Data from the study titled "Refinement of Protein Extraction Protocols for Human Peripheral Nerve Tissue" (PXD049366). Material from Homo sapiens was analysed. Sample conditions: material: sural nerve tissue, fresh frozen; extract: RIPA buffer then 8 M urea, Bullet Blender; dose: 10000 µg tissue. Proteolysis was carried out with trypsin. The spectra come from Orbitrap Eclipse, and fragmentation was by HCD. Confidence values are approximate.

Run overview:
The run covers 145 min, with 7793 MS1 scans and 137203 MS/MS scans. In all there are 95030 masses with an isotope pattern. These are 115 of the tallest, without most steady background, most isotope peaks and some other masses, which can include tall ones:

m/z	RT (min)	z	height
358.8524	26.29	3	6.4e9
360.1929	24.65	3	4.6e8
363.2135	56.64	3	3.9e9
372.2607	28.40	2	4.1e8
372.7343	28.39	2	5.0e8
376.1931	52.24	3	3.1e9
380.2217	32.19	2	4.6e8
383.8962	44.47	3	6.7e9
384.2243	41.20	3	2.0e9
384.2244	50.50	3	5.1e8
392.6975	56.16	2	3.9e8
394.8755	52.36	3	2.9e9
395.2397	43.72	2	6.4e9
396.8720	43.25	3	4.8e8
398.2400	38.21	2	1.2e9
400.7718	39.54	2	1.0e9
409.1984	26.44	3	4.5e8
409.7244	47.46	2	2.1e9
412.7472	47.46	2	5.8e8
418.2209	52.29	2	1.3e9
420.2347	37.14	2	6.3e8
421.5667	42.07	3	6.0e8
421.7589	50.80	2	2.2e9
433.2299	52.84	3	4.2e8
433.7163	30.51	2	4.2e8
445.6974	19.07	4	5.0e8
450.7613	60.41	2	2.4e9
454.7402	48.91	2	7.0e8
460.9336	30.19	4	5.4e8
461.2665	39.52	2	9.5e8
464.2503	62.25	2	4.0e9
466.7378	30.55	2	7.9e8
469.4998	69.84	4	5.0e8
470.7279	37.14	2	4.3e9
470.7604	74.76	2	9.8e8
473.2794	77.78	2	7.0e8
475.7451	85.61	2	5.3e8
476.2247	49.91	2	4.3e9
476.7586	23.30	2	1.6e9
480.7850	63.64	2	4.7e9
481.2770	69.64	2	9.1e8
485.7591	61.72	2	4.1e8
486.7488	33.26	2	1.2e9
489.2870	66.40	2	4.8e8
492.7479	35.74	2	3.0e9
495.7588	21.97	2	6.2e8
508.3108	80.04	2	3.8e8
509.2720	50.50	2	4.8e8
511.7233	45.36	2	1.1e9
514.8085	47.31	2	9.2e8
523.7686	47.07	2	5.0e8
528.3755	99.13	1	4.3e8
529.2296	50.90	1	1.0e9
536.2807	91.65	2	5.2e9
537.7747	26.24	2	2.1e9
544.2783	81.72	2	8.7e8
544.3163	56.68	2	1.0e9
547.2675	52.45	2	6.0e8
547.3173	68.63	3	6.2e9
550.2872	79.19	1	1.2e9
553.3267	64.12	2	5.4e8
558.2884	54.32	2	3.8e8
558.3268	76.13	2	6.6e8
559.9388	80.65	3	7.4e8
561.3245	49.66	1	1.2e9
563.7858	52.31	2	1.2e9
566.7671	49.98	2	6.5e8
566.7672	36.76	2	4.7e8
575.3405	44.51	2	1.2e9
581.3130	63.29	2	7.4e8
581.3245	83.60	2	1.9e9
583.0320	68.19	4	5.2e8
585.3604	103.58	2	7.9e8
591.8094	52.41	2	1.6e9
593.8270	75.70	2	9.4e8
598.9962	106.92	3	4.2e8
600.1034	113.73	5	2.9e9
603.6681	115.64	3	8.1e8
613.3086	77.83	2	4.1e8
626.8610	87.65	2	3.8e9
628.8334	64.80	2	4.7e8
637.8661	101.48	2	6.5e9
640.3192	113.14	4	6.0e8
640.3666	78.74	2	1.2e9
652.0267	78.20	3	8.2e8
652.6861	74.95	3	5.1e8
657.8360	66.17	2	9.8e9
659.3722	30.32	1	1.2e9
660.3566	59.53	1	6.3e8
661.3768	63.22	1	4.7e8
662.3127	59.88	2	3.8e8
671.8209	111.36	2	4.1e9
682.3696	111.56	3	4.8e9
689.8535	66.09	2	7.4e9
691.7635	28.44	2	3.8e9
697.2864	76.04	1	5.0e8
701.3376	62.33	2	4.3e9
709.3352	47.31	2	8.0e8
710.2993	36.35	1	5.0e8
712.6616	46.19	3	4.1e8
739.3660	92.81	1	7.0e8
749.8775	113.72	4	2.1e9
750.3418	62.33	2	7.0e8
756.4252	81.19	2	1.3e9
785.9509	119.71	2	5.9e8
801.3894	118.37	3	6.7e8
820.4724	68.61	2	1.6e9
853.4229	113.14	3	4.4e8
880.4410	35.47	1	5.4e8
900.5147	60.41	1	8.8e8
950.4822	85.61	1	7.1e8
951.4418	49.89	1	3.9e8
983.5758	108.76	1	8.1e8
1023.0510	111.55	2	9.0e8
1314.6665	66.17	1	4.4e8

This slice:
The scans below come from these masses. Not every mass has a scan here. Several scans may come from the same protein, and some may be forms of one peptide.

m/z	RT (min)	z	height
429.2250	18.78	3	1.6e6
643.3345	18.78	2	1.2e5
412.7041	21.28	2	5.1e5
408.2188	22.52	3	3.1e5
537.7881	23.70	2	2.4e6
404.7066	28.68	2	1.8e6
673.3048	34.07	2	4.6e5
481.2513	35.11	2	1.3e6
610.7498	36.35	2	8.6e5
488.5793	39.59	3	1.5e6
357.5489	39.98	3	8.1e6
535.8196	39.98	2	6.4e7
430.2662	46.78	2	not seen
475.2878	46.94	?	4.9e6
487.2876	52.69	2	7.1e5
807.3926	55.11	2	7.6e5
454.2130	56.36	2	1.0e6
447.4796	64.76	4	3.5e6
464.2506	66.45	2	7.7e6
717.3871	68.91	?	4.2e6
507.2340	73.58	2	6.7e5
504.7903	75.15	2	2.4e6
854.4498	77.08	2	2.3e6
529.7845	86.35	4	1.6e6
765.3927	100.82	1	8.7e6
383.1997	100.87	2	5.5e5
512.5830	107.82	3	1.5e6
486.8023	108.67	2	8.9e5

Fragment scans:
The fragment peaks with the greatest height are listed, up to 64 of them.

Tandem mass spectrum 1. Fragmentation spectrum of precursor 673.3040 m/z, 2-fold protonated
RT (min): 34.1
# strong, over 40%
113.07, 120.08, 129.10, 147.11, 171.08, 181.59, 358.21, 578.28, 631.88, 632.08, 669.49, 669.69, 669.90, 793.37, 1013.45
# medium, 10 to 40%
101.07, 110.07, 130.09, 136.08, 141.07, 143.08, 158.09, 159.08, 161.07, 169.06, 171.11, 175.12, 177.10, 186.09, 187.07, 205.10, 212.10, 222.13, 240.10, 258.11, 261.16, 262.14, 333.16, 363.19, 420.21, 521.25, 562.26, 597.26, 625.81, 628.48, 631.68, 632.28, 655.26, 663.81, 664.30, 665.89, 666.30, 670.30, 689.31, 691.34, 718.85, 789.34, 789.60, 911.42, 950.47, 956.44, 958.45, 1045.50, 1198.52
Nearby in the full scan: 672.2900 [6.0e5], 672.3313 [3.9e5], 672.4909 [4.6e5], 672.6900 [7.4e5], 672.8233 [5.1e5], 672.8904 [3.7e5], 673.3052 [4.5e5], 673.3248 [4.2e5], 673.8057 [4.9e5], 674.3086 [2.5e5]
Sequences that fit:
1. FGQGYSQGTGTDK 0.99
Source protein: Saccharopine dehydrogenase-like oxidoreductase (SCCPDH, Q8NBX0)
Labelled peaks:
147.11: y1 +K
262.14: y2 +D
363.19: y3 +T
420.21: y4 +G
521.25: y5 +T
578.28: y6 +G
793.37: y8 +SQ
956.44: y9 +Y
1013.45: y10 +G
1198.52: y12 +GQ
205.10: b2 +FG
333.16: b3 +Q
129.10: y1-H2O
130.09: y1-NH3
689.31: y7-NH3
562.26: y11-H2O++
177.10: a2
664.30: prec-H2O++
101.07: immonium Q
120.08: immonium F
136.08: immonium Y

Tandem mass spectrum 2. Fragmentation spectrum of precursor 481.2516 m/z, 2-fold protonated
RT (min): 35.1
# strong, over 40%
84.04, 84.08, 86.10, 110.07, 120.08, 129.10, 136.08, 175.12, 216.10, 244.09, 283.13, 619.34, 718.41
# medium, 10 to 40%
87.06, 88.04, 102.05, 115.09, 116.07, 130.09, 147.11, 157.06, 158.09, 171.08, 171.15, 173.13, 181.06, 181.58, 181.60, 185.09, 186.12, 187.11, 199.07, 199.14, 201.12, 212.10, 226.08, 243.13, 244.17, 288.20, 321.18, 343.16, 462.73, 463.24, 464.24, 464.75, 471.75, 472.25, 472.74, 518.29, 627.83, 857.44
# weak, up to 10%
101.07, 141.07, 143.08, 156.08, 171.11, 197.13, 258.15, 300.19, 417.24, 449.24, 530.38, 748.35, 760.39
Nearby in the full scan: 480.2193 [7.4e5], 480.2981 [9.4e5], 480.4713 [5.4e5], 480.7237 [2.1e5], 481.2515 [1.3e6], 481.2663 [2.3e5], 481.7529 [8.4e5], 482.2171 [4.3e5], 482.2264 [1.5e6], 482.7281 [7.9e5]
Sequences that fit:
1. NEVTTEIR 0.99
Source protein: Collagen alpha-3(VI) chain (COL6A3, P12111)
Labelled peaks:
175.12: y1 +R
288.20: y2 +I
417.24: y3 +E
518.29: y4 +T
619.34: y5 +T
718.41: y6 +V
244.09: b2 +NE
343.16: b3 +V
158.09: y1-NH3
226.08: b2-H2O
87.06: a1
216.10: a2
472.25: prec-H2O++
472.74: prec-NH3++
84.04: immonium E-H2O
86.10: immonium L/I
102.05: immonium E

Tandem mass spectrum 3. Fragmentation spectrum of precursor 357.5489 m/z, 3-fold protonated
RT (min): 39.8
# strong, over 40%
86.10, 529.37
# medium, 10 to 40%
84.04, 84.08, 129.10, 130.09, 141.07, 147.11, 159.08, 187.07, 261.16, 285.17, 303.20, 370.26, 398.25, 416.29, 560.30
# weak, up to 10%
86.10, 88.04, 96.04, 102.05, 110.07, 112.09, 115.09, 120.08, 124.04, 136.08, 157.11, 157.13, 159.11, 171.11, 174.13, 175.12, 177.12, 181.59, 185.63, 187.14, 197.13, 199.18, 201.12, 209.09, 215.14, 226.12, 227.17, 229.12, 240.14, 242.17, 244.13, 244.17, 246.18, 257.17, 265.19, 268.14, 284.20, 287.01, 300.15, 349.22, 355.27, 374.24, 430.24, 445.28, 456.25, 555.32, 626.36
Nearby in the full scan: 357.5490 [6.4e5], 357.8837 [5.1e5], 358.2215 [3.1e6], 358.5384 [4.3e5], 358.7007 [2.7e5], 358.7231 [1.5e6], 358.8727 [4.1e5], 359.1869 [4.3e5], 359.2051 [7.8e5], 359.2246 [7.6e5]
Sequences that fit:
1. RQIIDAINK 0.99
Source protein: Collagen alpha-3(VI) chain (COL6A3, P12111)
Labelled peaks:
147.11: y1 +K
261.16: y2 +N
374.24: y3 +I
445.28: y4 +A
560.30: y5 +D
285.17: b2 +RQ
398.25: b3 +I
626.36: b5 +ID
129.10: y1-H2O
130.09: y1-NH3
244.13: y2-NH3
268.14: b2-NH3
257.17: a2
370.26: a3
159.08: int(DA-CO)
187.07: int(DA)
199.18: int(II-CO)
201.12: int(ID-CO)
227.17: int(II)
229.12: int(ID)
300.15: int(IDA)
84.04: immonium Q-NH3
84.08: immonium K-NH3
86.10: immonium L/I
88.04: immonium D
112.09: immonium R-NH3

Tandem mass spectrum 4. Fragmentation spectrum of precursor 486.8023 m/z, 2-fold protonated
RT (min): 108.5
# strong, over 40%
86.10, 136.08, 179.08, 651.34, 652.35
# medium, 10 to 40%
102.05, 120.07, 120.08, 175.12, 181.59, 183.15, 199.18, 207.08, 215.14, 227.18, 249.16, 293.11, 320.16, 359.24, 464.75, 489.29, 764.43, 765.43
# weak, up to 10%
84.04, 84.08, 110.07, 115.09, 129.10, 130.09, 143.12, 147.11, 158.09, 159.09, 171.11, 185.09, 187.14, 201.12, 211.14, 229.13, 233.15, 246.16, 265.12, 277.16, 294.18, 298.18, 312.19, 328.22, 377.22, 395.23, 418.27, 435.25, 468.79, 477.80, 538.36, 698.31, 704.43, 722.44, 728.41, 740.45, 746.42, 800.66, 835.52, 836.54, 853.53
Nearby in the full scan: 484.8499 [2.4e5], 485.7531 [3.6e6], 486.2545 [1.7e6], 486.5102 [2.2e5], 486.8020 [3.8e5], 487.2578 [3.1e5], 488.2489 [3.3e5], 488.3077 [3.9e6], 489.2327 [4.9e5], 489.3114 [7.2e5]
Sequences that fit:
1. LLTPITTLT 0.98
Source protein: Collagen alpha-3(VI) chain (COL6A3, P12111)
Labelled peaks:
120.07: y1 +T
233.15: y2 +L
435.25: y4 +TT
746.42: y7 +TPI
227.18: b2 +LL
328.22: b3 +T
538.36: b5 +PI
740.45: b7 +TT
853.53: b8 +L
102.05: y1-H2O
215.14: y2-H2O
728.41: y7-H2O
722.44: b7-H2O
835.52: b8-H2O
199.18: a2
477.80: prec-H2O++
294.18: int(LTP-H2O)
312.19: int(LTP)
86.10: immonium L/I

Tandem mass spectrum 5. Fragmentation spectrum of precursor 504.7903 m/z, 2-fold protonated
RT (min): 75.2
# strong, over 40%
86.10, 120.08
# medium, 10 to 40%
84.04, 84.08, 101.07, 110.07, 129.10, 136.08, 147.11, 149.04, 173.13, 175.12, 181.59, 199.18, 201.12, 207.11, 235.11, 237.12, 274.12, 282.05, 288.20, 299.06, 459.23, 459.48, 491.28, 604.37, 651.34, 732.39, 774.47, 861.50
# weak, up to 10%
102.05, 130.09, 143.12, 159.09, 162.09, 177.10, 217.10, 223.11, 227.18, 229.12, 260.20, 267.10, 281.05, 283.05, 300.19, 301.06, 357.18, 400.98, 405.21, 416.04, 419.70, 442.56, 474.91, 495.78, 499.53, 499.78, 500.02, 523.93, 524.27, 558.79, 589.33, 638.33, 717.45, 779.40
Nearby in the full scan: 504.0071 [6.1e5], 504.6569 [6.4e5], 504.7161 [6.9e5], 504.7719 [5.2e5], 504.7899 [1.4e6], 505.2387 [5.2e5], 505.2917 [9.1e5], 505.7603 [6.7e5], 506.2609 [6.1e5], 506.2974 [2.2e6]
Sequences that fit:
1. FSGLLSGSIK 0.99
Source protein: Tensin-1 (TNS1, Q9HBL0)
Labelled peaks:
147.11: y1 +K
260.20: y2 +I
491.28: y5 +SGS
604.37: y6 +L
717.45: y7 +L
774.47: y8 +G
861.50: y9 +S
235.11: b2 +FS
405.21: b4 +GL
129.10: y1-H2O
130.09: y1-NH3
217.10: b2-H2O
274.12: b3-H2O
207.11: a2
495.78: prec-H2O++
84.08: immonium K-NH3
86.10: immonium L/I
120.08: immonium F

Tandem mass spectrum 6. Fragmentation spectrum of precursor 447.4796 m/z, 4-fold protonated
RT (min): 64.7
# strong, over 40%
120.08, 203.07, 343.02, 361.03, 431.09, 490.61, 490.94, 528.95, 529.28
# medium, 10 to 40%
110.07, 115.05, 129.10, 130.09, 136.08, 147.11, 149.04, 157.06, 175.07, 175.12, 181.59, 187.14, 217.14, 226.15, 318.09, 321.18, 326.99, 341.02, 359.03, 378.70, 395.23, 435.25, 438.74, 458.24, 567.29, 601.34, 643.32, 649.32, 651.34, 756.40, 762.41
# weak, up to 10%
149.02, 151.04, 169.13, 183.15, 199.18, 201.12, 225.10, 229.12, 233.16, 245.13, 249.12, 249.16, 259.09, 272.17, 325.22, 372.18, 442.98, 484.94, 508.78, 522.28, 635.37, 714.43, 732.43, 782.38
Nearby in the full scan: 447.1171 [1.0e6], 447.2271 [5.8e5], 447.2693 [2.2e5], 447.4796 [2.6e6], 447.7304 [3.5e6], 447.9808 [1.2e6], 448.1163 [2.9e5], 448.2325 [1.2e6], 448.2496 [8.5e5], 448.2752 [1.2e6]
Sequences that fit:
1. SDDPKVEFLLNAHSSK 0.99
Source protein: Collagen alpha-3(VI) chain (COL6A3, P12111)
Labelled peaks:
147.11: y1 +K
321.18: y3 +SS
458.24: y4 +H
643.32: y6 +NA
756.40: y7 +L
378.70: y7++
435.25: y8++ +L
508.78: y9++ +F
490.61: y13+++
528.95: y14+++ +D
567.29: y15+++ +D
203.07: b2 +SD
318.09: b3 +D
129.10: y1-H2O
130.09: y1-NH3
175.07: a2
442.98: prec-H2O++++
325.22: int(PKV)
601.34: int(PKVEF)
110.07: immonium H
120.08: immonium F
490.94: y13+++ isotope
529.28: y14+++ isotope

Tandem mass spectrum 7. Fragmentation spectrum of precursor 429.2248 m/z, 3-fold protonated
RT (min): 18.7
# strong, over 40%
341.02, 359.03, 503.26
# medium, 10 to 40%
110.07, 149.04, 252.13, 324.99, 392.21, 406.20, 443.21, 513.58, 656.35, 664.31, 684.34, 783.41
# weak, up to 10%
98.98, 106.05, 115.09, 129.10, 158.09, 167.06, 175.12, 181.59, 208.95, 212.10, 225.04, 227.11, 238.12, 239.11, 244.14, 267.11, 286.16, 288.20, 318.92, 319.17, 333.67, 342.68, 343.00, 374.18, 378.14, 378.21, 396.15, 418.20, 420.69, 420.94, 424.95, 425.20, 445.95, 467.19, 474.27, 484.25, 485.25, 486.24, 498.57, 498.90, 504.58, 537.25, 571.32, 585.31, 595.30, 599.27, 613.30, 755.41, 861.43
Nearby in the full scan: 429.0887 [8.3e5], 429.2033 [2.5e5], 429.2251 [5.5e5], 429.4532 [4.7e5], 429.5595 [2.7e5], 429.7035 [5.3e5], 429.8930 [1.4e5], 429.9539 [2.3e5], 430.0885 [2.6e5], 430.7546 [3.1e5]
Sequences that fit:
1. SRPAGGSAVPSSGR 0.99
Source protein: Tensin-1 (TNS1, Q9HBL0)
Labelled peaks:
175.12: y1 +R
319.17: y3 +SG
406.20: y4 +S
503.26: y5 +P
252.13: y5++
244.14: b2 +SR
613.30: b7
684.34: b8 +A
342.68: b8++
783.41: b9 +V
392.21: b9++
484.25: b11++ +PS
158.09: y1-NH3
485.25: y5-H2O
227.11: b2-NH3
595.30: b7-H2O
333.67: b8-H2O++
585.31: a7
656.35: a8
755.41: a9

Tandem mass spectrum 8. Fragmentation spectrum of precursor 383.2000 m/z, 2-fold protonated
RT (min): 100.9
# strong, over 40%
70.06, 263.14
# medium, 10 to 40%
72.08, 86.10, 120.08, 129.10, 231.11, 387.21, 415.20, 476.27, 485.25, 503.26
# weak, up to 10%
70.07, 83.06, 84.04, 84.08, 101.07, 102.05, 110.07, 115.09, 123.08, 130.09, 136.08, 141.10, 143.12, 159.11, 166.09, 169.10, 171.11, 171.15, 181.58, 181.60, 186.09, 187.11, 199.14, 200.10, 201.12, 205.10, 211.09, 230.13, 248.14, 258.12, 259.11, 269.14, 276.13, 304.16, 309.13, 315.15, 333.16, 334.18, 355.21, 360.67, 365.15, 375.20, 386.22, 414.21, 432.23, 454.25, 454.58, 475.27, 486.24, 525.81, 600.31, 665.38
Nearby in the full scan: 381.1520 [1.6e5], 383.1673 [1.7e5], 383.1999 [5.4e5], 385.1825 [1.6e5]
Sequences that fit:
1. QFGVAPF 0.95
Source protein: Collagen alpha-3(VI) chain (COL6A3, P12111)
Labelled peaks:
166.09: y1 +F
263.14: y2 +P
334.18: y3 +A
276.13: b2 +QF
333.16: b3 +G
432.23: b4 +V
503.26: b5 +A
600.31: b6 +P
258.12: b2-H2O
259.11: b2-NH3
315.15: b3-H2O
414.21: b4-H2O
415.20: b4-NH3
485.25: b5-H2O
101.07: a1
248.14: a2
475.27: a5
141.10: int(AP-CO)
143.12: int(VA-CO)
169.10: int(AP)
171.11: int(VA)
205.10: int(FG)
304.16: int(FGV)
375.20: int(FGVA)
70.06: immonium P
72.08: immonium V
84.04: immonium Q-NH3
120.08: immonium F

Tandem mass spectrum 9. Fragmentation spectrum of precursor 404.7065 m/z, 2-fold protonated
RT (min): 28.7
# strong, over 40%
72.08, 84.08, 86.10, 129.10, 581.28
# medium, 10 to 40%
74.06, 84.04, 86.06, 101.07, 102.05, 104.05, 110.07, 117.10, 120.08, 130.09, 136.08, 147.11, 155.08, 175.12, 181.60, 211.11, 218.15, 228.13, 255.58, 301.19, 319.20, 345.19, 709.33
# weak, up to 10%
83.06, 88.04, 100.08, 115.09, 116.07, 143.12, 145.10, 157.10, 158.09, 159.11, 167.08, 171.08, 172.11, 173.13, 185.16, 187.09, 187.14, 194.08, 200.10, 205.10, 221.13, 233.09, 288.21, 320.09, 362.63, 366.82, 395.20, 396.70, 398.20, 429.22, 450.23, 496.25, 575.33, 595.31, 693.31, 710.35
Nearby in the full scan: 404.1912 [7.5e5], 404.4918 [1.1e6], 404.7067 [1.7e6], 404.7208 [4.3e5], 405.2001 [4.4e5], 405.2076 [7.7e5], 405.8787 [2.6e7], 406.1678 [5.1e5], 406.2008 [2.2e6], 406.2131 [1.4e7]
Sequences that fit:
1. VQMMTAK 0.99
Source protein: Calmodulin-1 (CALM1, P0DP23)
Labelled peaks:
147.11: y1 +K
218.15: y2 +A
319.20: y3 +T
450.23: y4 +M
581.28: y5 +M
709.33: y6 +Q
228.13: b2 +VQ
129.10: y1-H2O
130.09: y1-NH3
301.19: y3-H2O
211.11: b2-NH3
72.08: immonium V
74.06: immonium T
84.04: immonium Q-NH3
84.08: immonium K-NH3
101.07: immonium Q
104.05: immonium M

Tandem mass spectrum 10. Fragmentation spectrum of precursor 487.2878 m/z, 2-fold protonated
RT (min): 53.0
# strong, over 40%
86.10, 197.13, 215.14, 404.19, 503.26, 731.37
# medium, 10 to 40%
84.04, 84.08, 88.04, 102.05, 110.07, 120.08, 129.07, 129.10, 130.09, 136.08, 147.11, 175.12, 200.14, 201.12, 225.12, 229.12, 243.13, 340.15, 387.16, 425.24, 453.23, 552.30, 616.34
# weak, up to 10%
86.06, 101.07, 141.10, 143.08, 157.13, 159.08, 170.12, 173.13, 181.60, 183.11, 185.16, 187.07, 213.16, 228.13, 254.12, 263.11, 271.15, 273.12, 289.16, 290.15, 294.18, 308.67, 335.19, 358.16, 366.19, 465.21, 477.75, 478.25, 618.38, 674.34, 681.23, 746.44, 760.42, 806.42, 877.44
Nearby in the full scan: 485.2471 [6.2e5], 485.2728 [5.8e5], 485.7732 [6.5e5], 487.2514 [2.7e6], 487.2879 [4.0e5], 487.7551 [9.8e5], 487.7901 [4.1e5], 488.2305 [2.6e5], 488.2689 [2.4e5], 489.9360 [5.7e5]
Sequences that fit:
1. NLQVALTSK 0.98
Source protein: Collagen alpha-3(VI) chain (COL6A3, P12111)
Labelled peaks:
147.11: y1 +K
335.19: y3 +TS
618.38: y6 +VAL
746.44: y7 +Q
228.13: b2 +NL
129.10: y1-H2O
130.09: y1-NH3
200.14: a2
84.04: immonium Q-NH3
84.08: immonium K-NH3
86.10: immonium L/I
101.07: immonium Q

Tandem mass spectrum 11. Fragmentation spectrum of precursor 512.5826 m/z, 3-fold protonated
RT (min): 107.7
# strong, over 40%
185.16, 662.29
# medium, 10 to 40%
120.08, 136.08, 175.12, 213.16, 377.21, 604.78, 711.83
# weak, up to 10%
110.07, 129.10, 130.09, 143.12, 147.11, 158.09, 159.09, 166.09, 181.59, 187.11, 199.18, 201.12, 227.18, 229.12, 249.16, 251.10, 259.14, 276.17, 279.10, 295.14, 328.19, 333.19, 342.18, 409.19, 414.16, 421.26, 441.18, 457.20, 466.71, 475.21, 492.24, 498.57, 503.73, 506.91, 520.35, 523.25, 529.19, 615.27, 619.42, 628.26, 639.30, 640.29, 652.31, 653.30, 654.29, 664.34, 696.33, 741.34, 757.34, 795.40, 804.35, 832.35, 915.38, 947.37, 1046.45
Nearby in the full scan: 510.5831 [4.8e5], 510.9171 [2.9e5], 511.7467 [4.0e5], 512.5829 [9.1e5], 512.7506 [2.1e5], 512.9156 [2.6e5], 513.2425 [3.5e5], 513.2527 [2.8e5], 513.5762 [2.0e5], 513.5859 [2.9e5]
Sequences that fit:
1. LVDYLDVGFDTTR plus a sodium ion in place of a proton (+21.982 Da), site not determined 0.90
Source protein: Collagen alpha-3(VI) chain (COL6A3, P12111)
Labelled peaks:
175.12: y1 +R
276.17: y2 +T
377.21: y3 +T
492.24: y4 +D
639.30: y5 +F
696.33: y6 +G
795.40: y7 +V
466.71: y8++ +D(+21.98)
523.25: y9++ +L
604.78: y10++ +Y
662.29: y11++ +D
711.83: y12++ +V
213.16: b2 +LV
328.19: b3 +D
741.34: b6 +YLD(+21.98)
158.09: y1-NH3
259.14: y2-NH3
475.21: y4-NH3
915.38: y8-NH3
185.16: a2
506.91: prec-NH3+++
251.10: int(DY-CO)
279.10: int(DY)
414.16: int(YLD(+21.98))
529.19: int(DYLD(+21.98))
120.08: immonium F
136.08: immonium Y

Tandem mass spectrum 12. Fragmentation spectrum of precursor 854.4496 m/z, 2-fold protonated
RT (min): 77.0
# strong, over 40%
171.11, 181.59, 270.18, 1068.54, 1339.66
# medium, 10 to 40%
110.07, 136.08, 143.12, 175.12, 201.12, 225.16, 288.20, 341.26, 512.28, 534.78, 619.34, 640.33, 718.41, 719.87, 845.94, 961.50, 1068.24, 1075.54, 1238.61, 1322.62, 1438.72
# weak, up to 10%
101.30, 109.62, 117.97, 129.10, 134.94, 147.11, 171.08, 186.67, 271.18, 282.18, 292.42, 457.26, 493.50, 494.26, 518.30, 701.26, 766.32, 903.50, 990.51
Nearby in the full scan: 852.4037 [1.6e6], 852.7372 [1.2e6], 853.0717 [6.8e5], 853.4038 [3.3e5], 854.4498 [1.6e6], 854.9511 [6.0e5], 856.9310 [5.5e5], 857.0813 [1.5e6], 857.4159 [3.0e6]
Compared with scan 2, this peptide measures about 746.40 Da heavier. Recurring here: scan 2's y1, y2, y4, y5 and y6.
Sequences that fit:
1. VAVVTYNNEVTTEIR 0.99
Source protein: Collagen alpha-3(VI) chain (COL6A3, P12111)
Labelled peaks:
175.12: y1 +R
288.20: y2 +I
518.30: y4 +TE
619.34: y5 +T
718.41: y6 +V
961.50: y8 +NE
1075.54: y9 +N
1238.61: y10 +Y
1339.66: y11 +T
1438.72: y12 +V
719.87: y12++
171.11: b2 +VA
270.18: b3 +V
271.18: y2-NH3
1322.62: y11-NH3
143.12: a2
845.94: prec-NH3++
201.12: int(VT)
136.08: immonium Y

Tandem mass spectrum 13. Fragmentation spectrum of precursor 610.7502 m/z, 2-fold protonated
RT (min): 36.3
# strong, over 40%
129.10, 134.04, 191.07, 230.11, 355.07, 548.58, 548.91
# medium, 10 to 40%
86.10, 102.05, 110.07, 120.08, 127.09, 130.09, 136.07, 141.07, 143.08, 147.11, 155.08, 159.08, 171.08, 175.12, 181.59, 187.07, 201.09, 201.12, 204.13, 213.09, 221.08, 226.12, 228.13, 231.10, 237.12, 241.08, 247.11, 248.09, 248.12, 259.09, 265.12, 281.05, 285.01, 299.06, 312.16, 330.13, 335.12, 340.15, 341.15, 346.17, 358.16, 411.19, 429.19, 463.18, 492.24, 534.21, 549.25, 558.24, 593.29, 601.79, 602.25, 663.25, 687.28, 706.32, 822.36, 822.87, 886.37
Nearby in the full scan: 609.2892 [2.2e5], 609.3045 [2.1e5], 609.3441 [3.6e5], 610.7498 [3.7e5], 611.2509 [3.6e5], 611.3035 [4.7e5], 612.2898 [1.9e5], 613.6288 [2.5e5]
Sequences that fit:
1. EEVAEEAQSGGD 0.99
Source protein: Gamma-synuclein (SNCG, O76070)
Labelled peaks:
134.04: y1 +D
191.07: y2 +G
248.09: y3 +G
335.12: y4 +S
463.18: y5 +Q
534.21: y6 +A
663.25: y7 +E
259.09: b2 +EE
358.16: b3 +V
429.19: b4 +A
558.24: b5 +E
687.28: b6 +E
886.37: b8 +AQ
241.08: b2-H2O
340.15: b3-H2O
411.19: b4-H2O
102.05: a1
231.10: a2
330.13: int(AEE)

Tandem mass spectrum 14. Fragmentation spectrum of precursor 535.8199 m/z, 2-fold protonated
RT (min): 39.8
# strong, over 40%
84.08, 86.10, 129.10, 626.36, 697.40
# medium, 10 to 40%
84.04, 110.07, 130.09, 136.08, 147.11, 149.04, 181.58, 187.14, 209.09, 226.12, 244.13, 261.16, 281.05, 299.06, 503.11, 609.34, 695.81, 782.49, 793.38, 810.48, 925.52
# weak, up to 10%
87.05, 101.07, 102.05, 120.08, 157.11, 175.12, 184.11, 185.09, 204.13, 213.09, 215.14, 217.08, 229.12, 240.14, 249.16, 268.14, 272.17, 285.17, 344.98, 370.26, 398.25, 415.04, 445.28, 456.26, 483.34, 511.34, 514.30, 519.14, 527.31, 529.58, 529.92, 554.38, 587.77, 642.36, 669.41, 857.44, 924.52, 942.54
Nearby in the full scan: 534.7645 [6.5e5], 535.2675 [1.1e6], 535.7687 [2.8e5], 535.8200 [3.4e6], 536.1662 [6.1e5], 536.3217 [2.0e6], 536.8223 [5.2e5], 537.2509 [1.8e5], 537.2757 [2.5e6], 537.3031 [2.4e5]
Same neutral mass as scan 3, at another charge and at about the same time. Recurring here: scan 3's b2, b3, b5, y1, y2 and y4.
Sequences that fit:
1. RQIIDAINK 0.99
Source protein: Collagen alpha-3(VI) chain (COL6A3, P12111)
Labelled peaks:
147.11: y1 +K
261.16: y2 +N
445.28: y4 +AI
285.17: b2 +RQ
398.25: b3 +I
511.34: b4 +I
626.36: b5 +D
697.40: b6 +A
810.48: b7 +I
924.52: b8 +N
129.10: y1-H2O
130.09: y1-NH3
244.13: y2-NH3
268.14: b2-NH3
609.34: b5-NH3
370.26: a3
483.34: a4
669.41: a6
782.49: a7
527.31: prec-NH3++
229.12: int(ID)
84.04: immonium Q-NH3
84.08: immonium K-NH3
86.10: immonium L/I
87.05: immonium N
101.07: immonium Q

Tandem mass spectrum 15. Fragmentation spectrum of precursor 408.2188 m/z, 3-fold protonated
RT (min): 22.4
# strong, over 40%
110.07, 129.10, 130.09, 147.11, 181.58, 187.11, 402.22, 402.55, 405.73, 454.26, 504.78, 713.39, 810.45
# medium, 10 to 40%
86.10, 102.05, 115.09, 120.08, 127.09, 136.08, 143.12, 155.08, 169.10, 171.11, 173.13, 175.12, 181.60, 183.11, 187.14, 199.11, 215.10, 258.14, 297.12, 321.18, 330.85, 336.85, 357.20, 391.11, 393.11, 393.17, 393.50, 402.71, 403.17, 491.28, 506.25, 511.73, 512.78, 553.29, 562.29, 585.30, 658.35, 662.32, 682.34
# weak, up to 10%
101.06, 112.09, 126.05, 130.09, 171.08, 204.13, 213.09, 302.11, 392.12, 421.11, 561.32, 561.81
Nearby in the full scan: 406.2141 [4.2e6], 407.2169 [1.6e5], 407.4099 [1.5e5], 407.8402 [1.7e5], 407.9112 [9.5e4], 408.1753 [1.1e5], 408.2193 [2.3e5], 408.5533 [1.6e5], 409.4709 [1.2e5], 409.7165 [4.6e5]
Sequences that fit:
1. VDTPPPSRPEK 0.99
Source protein: Collagen alpha-3(VI) chain (COL6A3, P12111)
Labelled peaks:
147.11: y1 +K
187.11: y3++ +PE
713.39: y6 +PSR
357.20: y6++
810.45: y7 +P
405.73: y7++
454.26: y8++ +P
504.78: y9++ +T
336.85: y9+++
562.29: y10++ +D
215.10: b2 +VD
129.10: y1-H2O
130.09: y1-NH3
258.14: y2-H2O
553.29: y10-H2O++
402.22: prec-H2O+++
402.55: prec-NH3+++
171.11: int(TP-CO)
199.11: int(TP)
102.05: immonium E
112.09: immonium R-NH3

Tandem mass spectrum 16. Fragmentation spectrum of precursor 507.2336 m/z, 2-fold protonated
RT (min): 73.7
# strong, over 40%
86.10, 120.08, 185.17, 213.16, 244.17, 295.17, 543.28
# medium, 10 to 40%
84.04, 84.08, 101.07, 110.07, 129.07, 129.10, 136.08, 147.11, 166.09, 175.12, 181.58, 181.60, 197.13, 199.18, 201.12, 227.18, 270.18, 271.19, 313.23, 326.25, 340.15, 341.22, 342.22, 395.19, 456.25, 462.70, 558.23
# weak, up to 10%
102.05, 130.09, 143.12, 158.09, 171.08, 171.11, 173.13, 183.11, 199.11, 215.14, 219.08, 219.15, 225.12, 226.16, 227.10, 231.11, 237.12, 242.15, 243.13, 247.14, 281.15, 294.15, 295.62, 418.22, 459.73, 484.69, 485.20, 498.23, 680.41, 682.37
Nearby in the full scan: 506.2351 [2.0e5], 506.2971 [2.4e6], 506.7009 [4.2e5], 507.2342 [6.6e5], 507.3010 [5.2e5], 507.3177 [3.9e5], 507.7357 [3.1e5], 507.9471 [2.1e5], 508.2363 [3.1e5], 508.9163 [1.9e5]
Sequences that fit:
1. (-17.03)-QLDMSPDPK 0.99
Source protein: Collagen alpha-3(VI) chain (COL6A3, P12111)
Labelled peaks:
147.11: y1 +K
244.17: y2 +P
456.25: y4 +PD
543.28: y5 +S
225.12: b2 +(-17.03)-QL
340.15: b3 +D
558.23: b5 +MS
129.10: y1-H2O
130.09: y1-NH3
226.16: y2-H2O
84.04: a1
197.13: a2
498.23: prec-H2O++
84.08: immonium K-NH3
86.10: immonium L/I
101.07: immonium Q

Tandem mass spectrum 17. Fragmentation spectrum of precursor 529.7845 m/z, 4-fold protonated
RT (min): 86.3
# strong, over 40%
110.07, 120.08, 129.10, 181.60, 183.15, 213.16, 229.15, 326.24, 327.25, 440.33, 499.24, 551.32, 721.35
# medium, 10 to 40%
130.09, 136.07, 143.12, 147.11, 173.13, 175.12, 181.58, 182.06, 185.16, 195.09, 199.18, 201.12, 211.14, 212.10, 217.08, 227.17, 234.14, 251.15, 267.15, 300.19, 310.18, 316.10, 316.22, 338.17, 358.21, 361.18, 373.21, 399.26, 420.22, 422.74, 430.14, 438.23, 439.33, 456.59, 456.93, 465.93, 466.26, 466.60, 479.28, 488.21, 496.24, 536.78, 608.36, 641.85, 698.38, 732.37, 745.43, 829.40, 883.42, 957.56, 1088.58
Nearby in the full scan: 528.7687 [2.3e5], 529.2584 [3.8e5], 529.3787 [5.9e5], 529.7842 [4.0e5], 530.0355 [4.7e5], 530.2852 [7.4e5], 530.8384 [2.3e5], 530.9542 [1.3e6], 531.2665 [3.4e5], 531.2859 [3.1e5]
Sequences that fit:
1. PLFLHHVIMHGIPNFESK 0.99
Source protein: Tensin-1 (TNS1, Q9HBL0)
Labelled peaks:
147.11: y1 +K
234.14: y2 +S
721.35: y6
361.18: y6++
211.14: b2 +PL
358.21: b3 +F
608.36: b5 +LH
373.21: b6++ +H
422.74: b7++ +V
957.56: b8 +I
479.28: b8++
641.85: b11++ +MHG
698.38: b12++ +I
465.93: b12+++
129.10: y1-H2O
130.09: y1-NH3
183.15: a2
488.21: int(PNFE)
110.07: immonium H
120.08: immonium F

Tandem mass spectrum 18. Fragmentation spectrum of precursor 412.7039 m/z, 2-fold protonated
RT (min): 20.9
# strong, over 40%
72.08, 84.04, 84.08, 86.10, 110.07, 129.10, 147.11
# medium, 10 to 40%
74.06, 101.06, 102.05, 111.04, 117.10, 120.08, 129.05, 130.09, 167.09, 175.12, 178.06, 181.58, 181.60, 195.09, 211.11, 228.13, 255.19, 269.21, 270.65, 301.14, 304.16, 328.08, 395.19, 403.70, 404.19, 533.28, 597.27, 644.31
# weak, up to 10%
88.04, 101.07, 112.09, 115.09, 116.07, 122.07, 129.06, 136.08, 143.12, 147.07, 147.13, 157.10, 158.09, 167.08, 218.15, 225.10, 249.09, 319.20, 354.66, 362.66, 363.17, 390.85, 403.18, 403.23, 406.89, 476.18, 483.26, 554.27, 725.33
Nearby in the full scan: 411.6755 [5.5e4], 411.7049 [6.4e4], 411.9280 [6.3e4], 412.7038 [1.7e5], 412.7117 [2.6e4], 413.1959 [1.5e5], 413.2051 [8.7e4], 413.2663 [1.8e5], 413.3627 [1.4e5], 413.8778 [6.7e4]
Against scan 9, this peptide measures about 15.99 Da heavier. Recurring here: scan 9's b2, y1, y2 and y3. Shifted by that mass: that scan's y5 to 597.27, y6 to 725.33.
Sequences that fit:
1. VQM(+15.99)MTAK 0.60
2. VQMM(+15.99)TAK 0.35
The peaks do not settle the modification site.
Source protein: Calmodulin-1 (CALM1, P0DP23)
Labelled peaks for the first candidate:
147.11: y1 +K
218.15: y2 +A
319.20: y3 +T
597.27: y5 +M(+15.99)M
725.33: y6 +Q
363.17: y6++
228.13: b2 +VQ
129.10: y1-H2O
130.09: y1-NH3
533.28: y5-CH4SO
211.11: b2-NH3
403.70: prec-H2O++
404.19: prec-NH3++
72.08: immonium V
74.06: immonium T
84.04: immonium Q-NH3
84.08: immonium K-NH3
101.07: immonium Q

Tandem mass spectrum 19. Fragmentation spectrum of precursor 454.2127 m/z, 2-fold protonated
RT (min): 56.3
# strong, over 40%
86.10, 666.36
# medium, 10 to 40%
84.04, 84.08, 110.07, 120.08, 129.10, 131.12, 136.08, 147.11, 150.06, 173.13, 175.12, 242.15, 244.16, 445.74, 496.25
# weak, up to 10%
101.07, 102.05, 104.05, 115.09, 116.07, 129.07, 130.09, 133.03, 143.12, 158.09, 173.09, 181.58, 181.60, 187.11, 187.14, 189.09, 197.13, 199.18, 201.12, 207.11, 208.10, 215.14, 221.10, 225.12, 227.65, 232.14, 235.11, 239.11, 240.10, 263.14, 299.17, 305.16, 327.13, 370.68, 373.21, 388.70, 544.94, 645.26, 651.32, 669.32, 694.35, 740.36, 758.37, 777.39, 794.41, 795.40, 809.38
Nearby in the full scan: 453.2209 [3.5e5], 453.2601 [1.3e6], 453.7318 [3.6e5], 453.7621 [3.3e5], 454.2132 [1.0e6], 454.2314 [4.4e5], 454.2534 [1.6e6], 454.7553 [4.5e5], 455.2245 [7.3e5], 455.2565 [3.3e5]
Sequences that fit:
1. QQSLETAM 0.30
Source protein: Collagen alpha-3(VI) chain (COL6A3, P12111), if the peptide is right
Labelled peaks:
150.06: y1 +M
221.10: y2 +A
758.37: b7
239.11: b2-H2O
240.10: b2-NH3
327.13: b3-NH3
669.32: b6-H2O
740.36: b7-H2O
101.07: a1
84.04: immonium E-H2O
86.10: immonium L/I
102.05: immonium E
104.05: immonium M

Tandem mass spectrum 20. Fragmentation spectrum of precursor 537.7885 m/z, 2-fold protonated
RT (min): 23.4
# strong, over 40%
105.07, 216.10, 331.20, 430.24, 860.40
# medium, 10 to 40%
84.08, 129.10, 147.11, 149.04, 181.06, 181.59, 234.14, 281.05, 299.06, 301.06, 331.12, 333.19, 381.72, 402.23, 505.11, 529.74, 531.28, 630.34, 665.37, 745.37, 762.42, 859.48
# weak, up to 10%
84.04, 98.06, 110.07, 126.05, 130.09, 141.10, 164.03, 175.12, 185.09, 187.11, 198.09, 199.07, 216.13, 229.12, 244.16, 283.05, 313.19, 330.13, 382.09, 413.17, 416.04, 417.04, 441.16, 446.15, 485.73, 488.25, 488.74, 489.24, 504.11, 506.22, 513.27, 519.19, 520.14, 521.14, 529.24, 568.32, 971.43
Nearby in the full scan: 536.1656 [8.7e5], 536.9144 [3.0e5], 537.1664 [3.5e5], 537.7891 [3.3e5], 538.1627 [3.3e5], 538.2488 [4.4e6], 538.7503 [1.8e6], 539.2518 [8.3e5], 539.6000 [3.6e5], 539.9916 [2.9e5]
Sequences that fit:
1. SQPPPPQPAR 0.99
Source protein: Collagen alpha-3(VI) chain (COL6A3, P12111)
Labelled peaks:
175.12: y1 +R
568.32: y5
665.37: y6 +P
333.19: y6++
762.42: y7 +P
381.72: y7++
859.48: y8 +P
430.24: y8++
216.10: b2 +SQ
198.09: b2-H2O
199.07: b2-NH3
84.04: immonium Q-NH3

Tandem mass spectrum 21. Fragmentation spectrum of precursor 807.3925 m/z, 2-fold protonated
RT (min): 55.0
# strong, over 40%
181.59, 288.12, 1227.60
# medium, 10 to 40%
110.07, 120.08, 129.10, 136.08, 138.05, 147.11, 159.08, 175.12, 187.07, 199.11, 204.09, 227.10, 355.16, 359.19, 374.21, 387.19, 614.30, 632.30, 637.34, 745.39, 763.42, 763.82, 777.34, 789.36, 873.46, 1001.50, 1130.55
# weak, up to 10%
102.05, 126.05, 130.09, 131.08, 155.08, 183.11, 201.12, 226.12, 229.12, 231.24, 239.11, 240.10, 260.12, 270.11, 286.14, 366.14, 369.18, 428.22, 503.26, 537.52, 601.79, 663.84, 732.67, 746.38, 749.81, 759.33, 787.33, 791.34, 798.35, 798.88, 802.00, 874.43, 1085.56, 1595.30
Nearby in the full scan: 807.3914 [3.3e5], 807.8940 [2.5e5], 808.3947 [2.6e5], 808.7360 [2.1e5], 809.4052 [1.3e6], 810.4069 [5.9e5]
Sequences that fit:
1. TGEVPEQQLEEAQR 0.99
Source protein: Collagen alpha-3(VI) chain (COL6A3, P12111)
Labelled peaks:
175.12: y1 +R
374.21: y3 +AQ
503.26: y4 +E
632.30: y5 +E
745.39: y6 +L
1001.50: y8 +QQ
1130.55: y9 +E
1227.60: y10 +P
614.30: y10++
663.84: y11++ +V
159.08: b2 +TG
288.12: b3 +E
387.19: b4 +V
428.22: y7-H2O++
270.11: b3-H2O
369.18: b4-H2O
131.08: a2
260.12: a3
359.19: a4
798.88: prec-NH3++
187.07: int(GE)
199.11: int(PE-CO)
201.12: int(EV-CO)
227.10: int(PE)
229.12: int(EV)
286.14: int(GEV)
355.16: int(PEQ)
102.05: immonium E

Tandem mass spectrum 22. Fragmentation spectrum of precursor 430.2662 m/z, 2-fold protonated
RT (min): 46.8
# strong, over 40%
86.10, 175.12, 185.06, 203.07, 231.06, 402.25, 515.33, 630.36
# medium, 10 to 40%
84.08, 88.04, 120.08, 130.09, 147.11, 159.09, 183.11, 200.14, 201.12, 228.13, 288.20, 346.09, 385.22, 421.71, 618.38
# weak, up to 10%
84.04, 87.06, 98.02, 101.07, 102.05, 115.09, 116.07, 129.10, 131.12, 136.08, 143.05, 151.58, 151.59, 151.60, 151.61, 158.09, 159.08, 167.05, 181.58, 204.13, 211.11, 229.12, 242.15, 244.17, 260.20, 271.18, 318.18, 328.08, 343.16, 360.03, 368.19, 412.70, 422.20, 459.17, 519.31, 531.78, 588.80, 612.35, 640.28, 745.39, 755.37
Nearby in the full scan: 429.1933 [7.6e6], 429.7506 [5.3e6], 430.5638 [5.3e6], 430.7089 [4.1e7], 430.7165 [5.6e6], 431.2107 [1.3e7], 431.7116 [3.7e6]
Sequences that fit: no confident match

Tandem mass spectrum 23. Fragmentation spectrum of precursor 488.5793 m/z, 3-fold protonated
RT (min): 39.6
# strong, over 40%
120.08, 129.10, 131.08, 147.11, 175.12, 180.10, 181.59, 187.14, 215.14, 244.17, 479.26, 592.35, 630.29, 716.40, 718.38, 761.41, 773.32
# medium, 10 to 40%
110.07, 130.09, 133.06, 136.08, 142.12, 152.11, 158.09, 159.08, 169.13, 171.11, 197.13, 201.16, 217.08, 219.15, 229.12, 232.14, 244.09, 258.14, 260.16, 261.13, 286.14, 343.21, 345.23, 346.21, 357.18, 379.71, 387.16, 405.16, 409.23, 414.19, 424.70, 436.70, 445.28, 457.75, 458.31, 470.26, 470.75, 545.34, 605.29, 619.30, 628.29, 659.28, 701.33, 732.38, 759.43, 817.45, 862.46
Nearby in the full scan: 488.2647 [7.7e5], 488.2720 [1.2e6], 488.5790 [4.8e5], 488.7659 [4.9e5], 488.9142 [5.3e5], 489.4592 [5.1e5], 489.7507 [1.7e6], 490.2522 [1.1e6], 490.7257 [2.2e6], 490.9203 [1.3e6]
Sequences that fit:
1. DGSRDQNVFVAQK 0.99
Source protein: Collagen alpha-3(VI) chain (COL6A3, P12111)
Labelled peaks:
147.11: y1 +K
346.21: y3 +AQ
445.28: y4 +V
592.35: y5 +F
659.28: b6
773.32: b7 +N
387.16: b7++
436.70: b8++ +V
129.10: y1-H2O
130.09: y1-NH3
258.14: y2-NH3
120.08: immonium F

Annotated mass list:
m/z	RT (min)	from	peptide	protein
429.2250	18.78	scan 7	SRPAGGSAVPSSGR	TNS1
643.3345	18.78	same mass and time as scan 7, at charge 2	SRPAGGSAVPSSGR	TNS1
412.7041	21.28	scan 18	VQM(+15.99)MTAK (site uncertain)	CALM1
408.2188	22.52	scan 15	VDTPPPSRPEK	COL6A3
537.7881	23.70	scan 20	SQPPPPQPAR	COL6A3
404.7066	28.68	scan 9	VQMMTAK	CALM1
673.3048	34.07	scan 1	FGQGYSQGTGTDK	SCCPDH
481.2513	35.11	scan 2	NEVTTEIR	COL6A3
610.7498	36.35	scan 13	EEVAEEAQSGGD	SNCG
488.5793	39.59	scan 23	DGSRDQNVFVAQK	COL6A3
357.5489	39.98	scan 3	RQIIDAINK	COL6A3
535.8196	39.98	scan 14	RQIIDAINK	COL6A3
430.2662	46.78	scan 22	unlabelled	-
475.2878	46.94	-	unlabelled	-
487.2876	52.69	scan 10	NLQVALTSK	COL6A3
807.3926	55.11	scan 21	TGEVPEQQLEEAQR	COL6A3
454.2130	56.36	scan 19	QQSLETAM (only a guess)	COL6A3, if the peptide is right
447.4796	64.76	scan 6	SDDPKVEFLLNAHSSK	COL6A3
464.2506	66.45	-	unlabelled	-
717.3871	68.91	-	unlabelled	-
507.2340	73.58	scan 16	(-17.03)-QLDMSPDPK	COL6A3
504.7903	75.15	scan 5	FSGLLSGSIK	TNS1
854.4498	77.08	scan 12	VAVVTYNNEVTTEIR	COL6A3
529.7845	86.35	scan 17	PLFLHHVIMHGIPNFESK	TNS1
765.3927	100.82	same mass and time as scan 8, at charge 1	QFGVAPF	COL6A3
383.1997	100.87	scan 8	QFGVAPF	COL6A3
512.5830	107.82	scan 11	LVDYLDVGFDTTR with a sodium ion in place of a proton (+21.982 Da); the site is not settled	COL6A3
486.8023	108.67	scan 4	LLTPITTLT	COL6A3

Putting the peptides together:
- Scans 2, 3, 4, 6, 8, 10, 11, 12, 14, 15, 16, 20, 21 and 23: 13 peptides of Collagen alpha-3(VI) chain (COL6A3, P12111). These scans cover residues 1258-1270, 1277-1292, 1361-1367, 1404-1412, 1625-1635, 1700-1708, 1844-1856, 2445-2459, 2475-2483, 2648-2656, 2744-2757 and 3079-3088 of its 3177 residues. Scan 19 may belong here too.
- Scans 5, 7 and 17: 3 peptides of Tensin-1 (TNS1, Q9HBL0). These scans cover residues 294-303, 308-325 and 590-603 of its 1839 residues.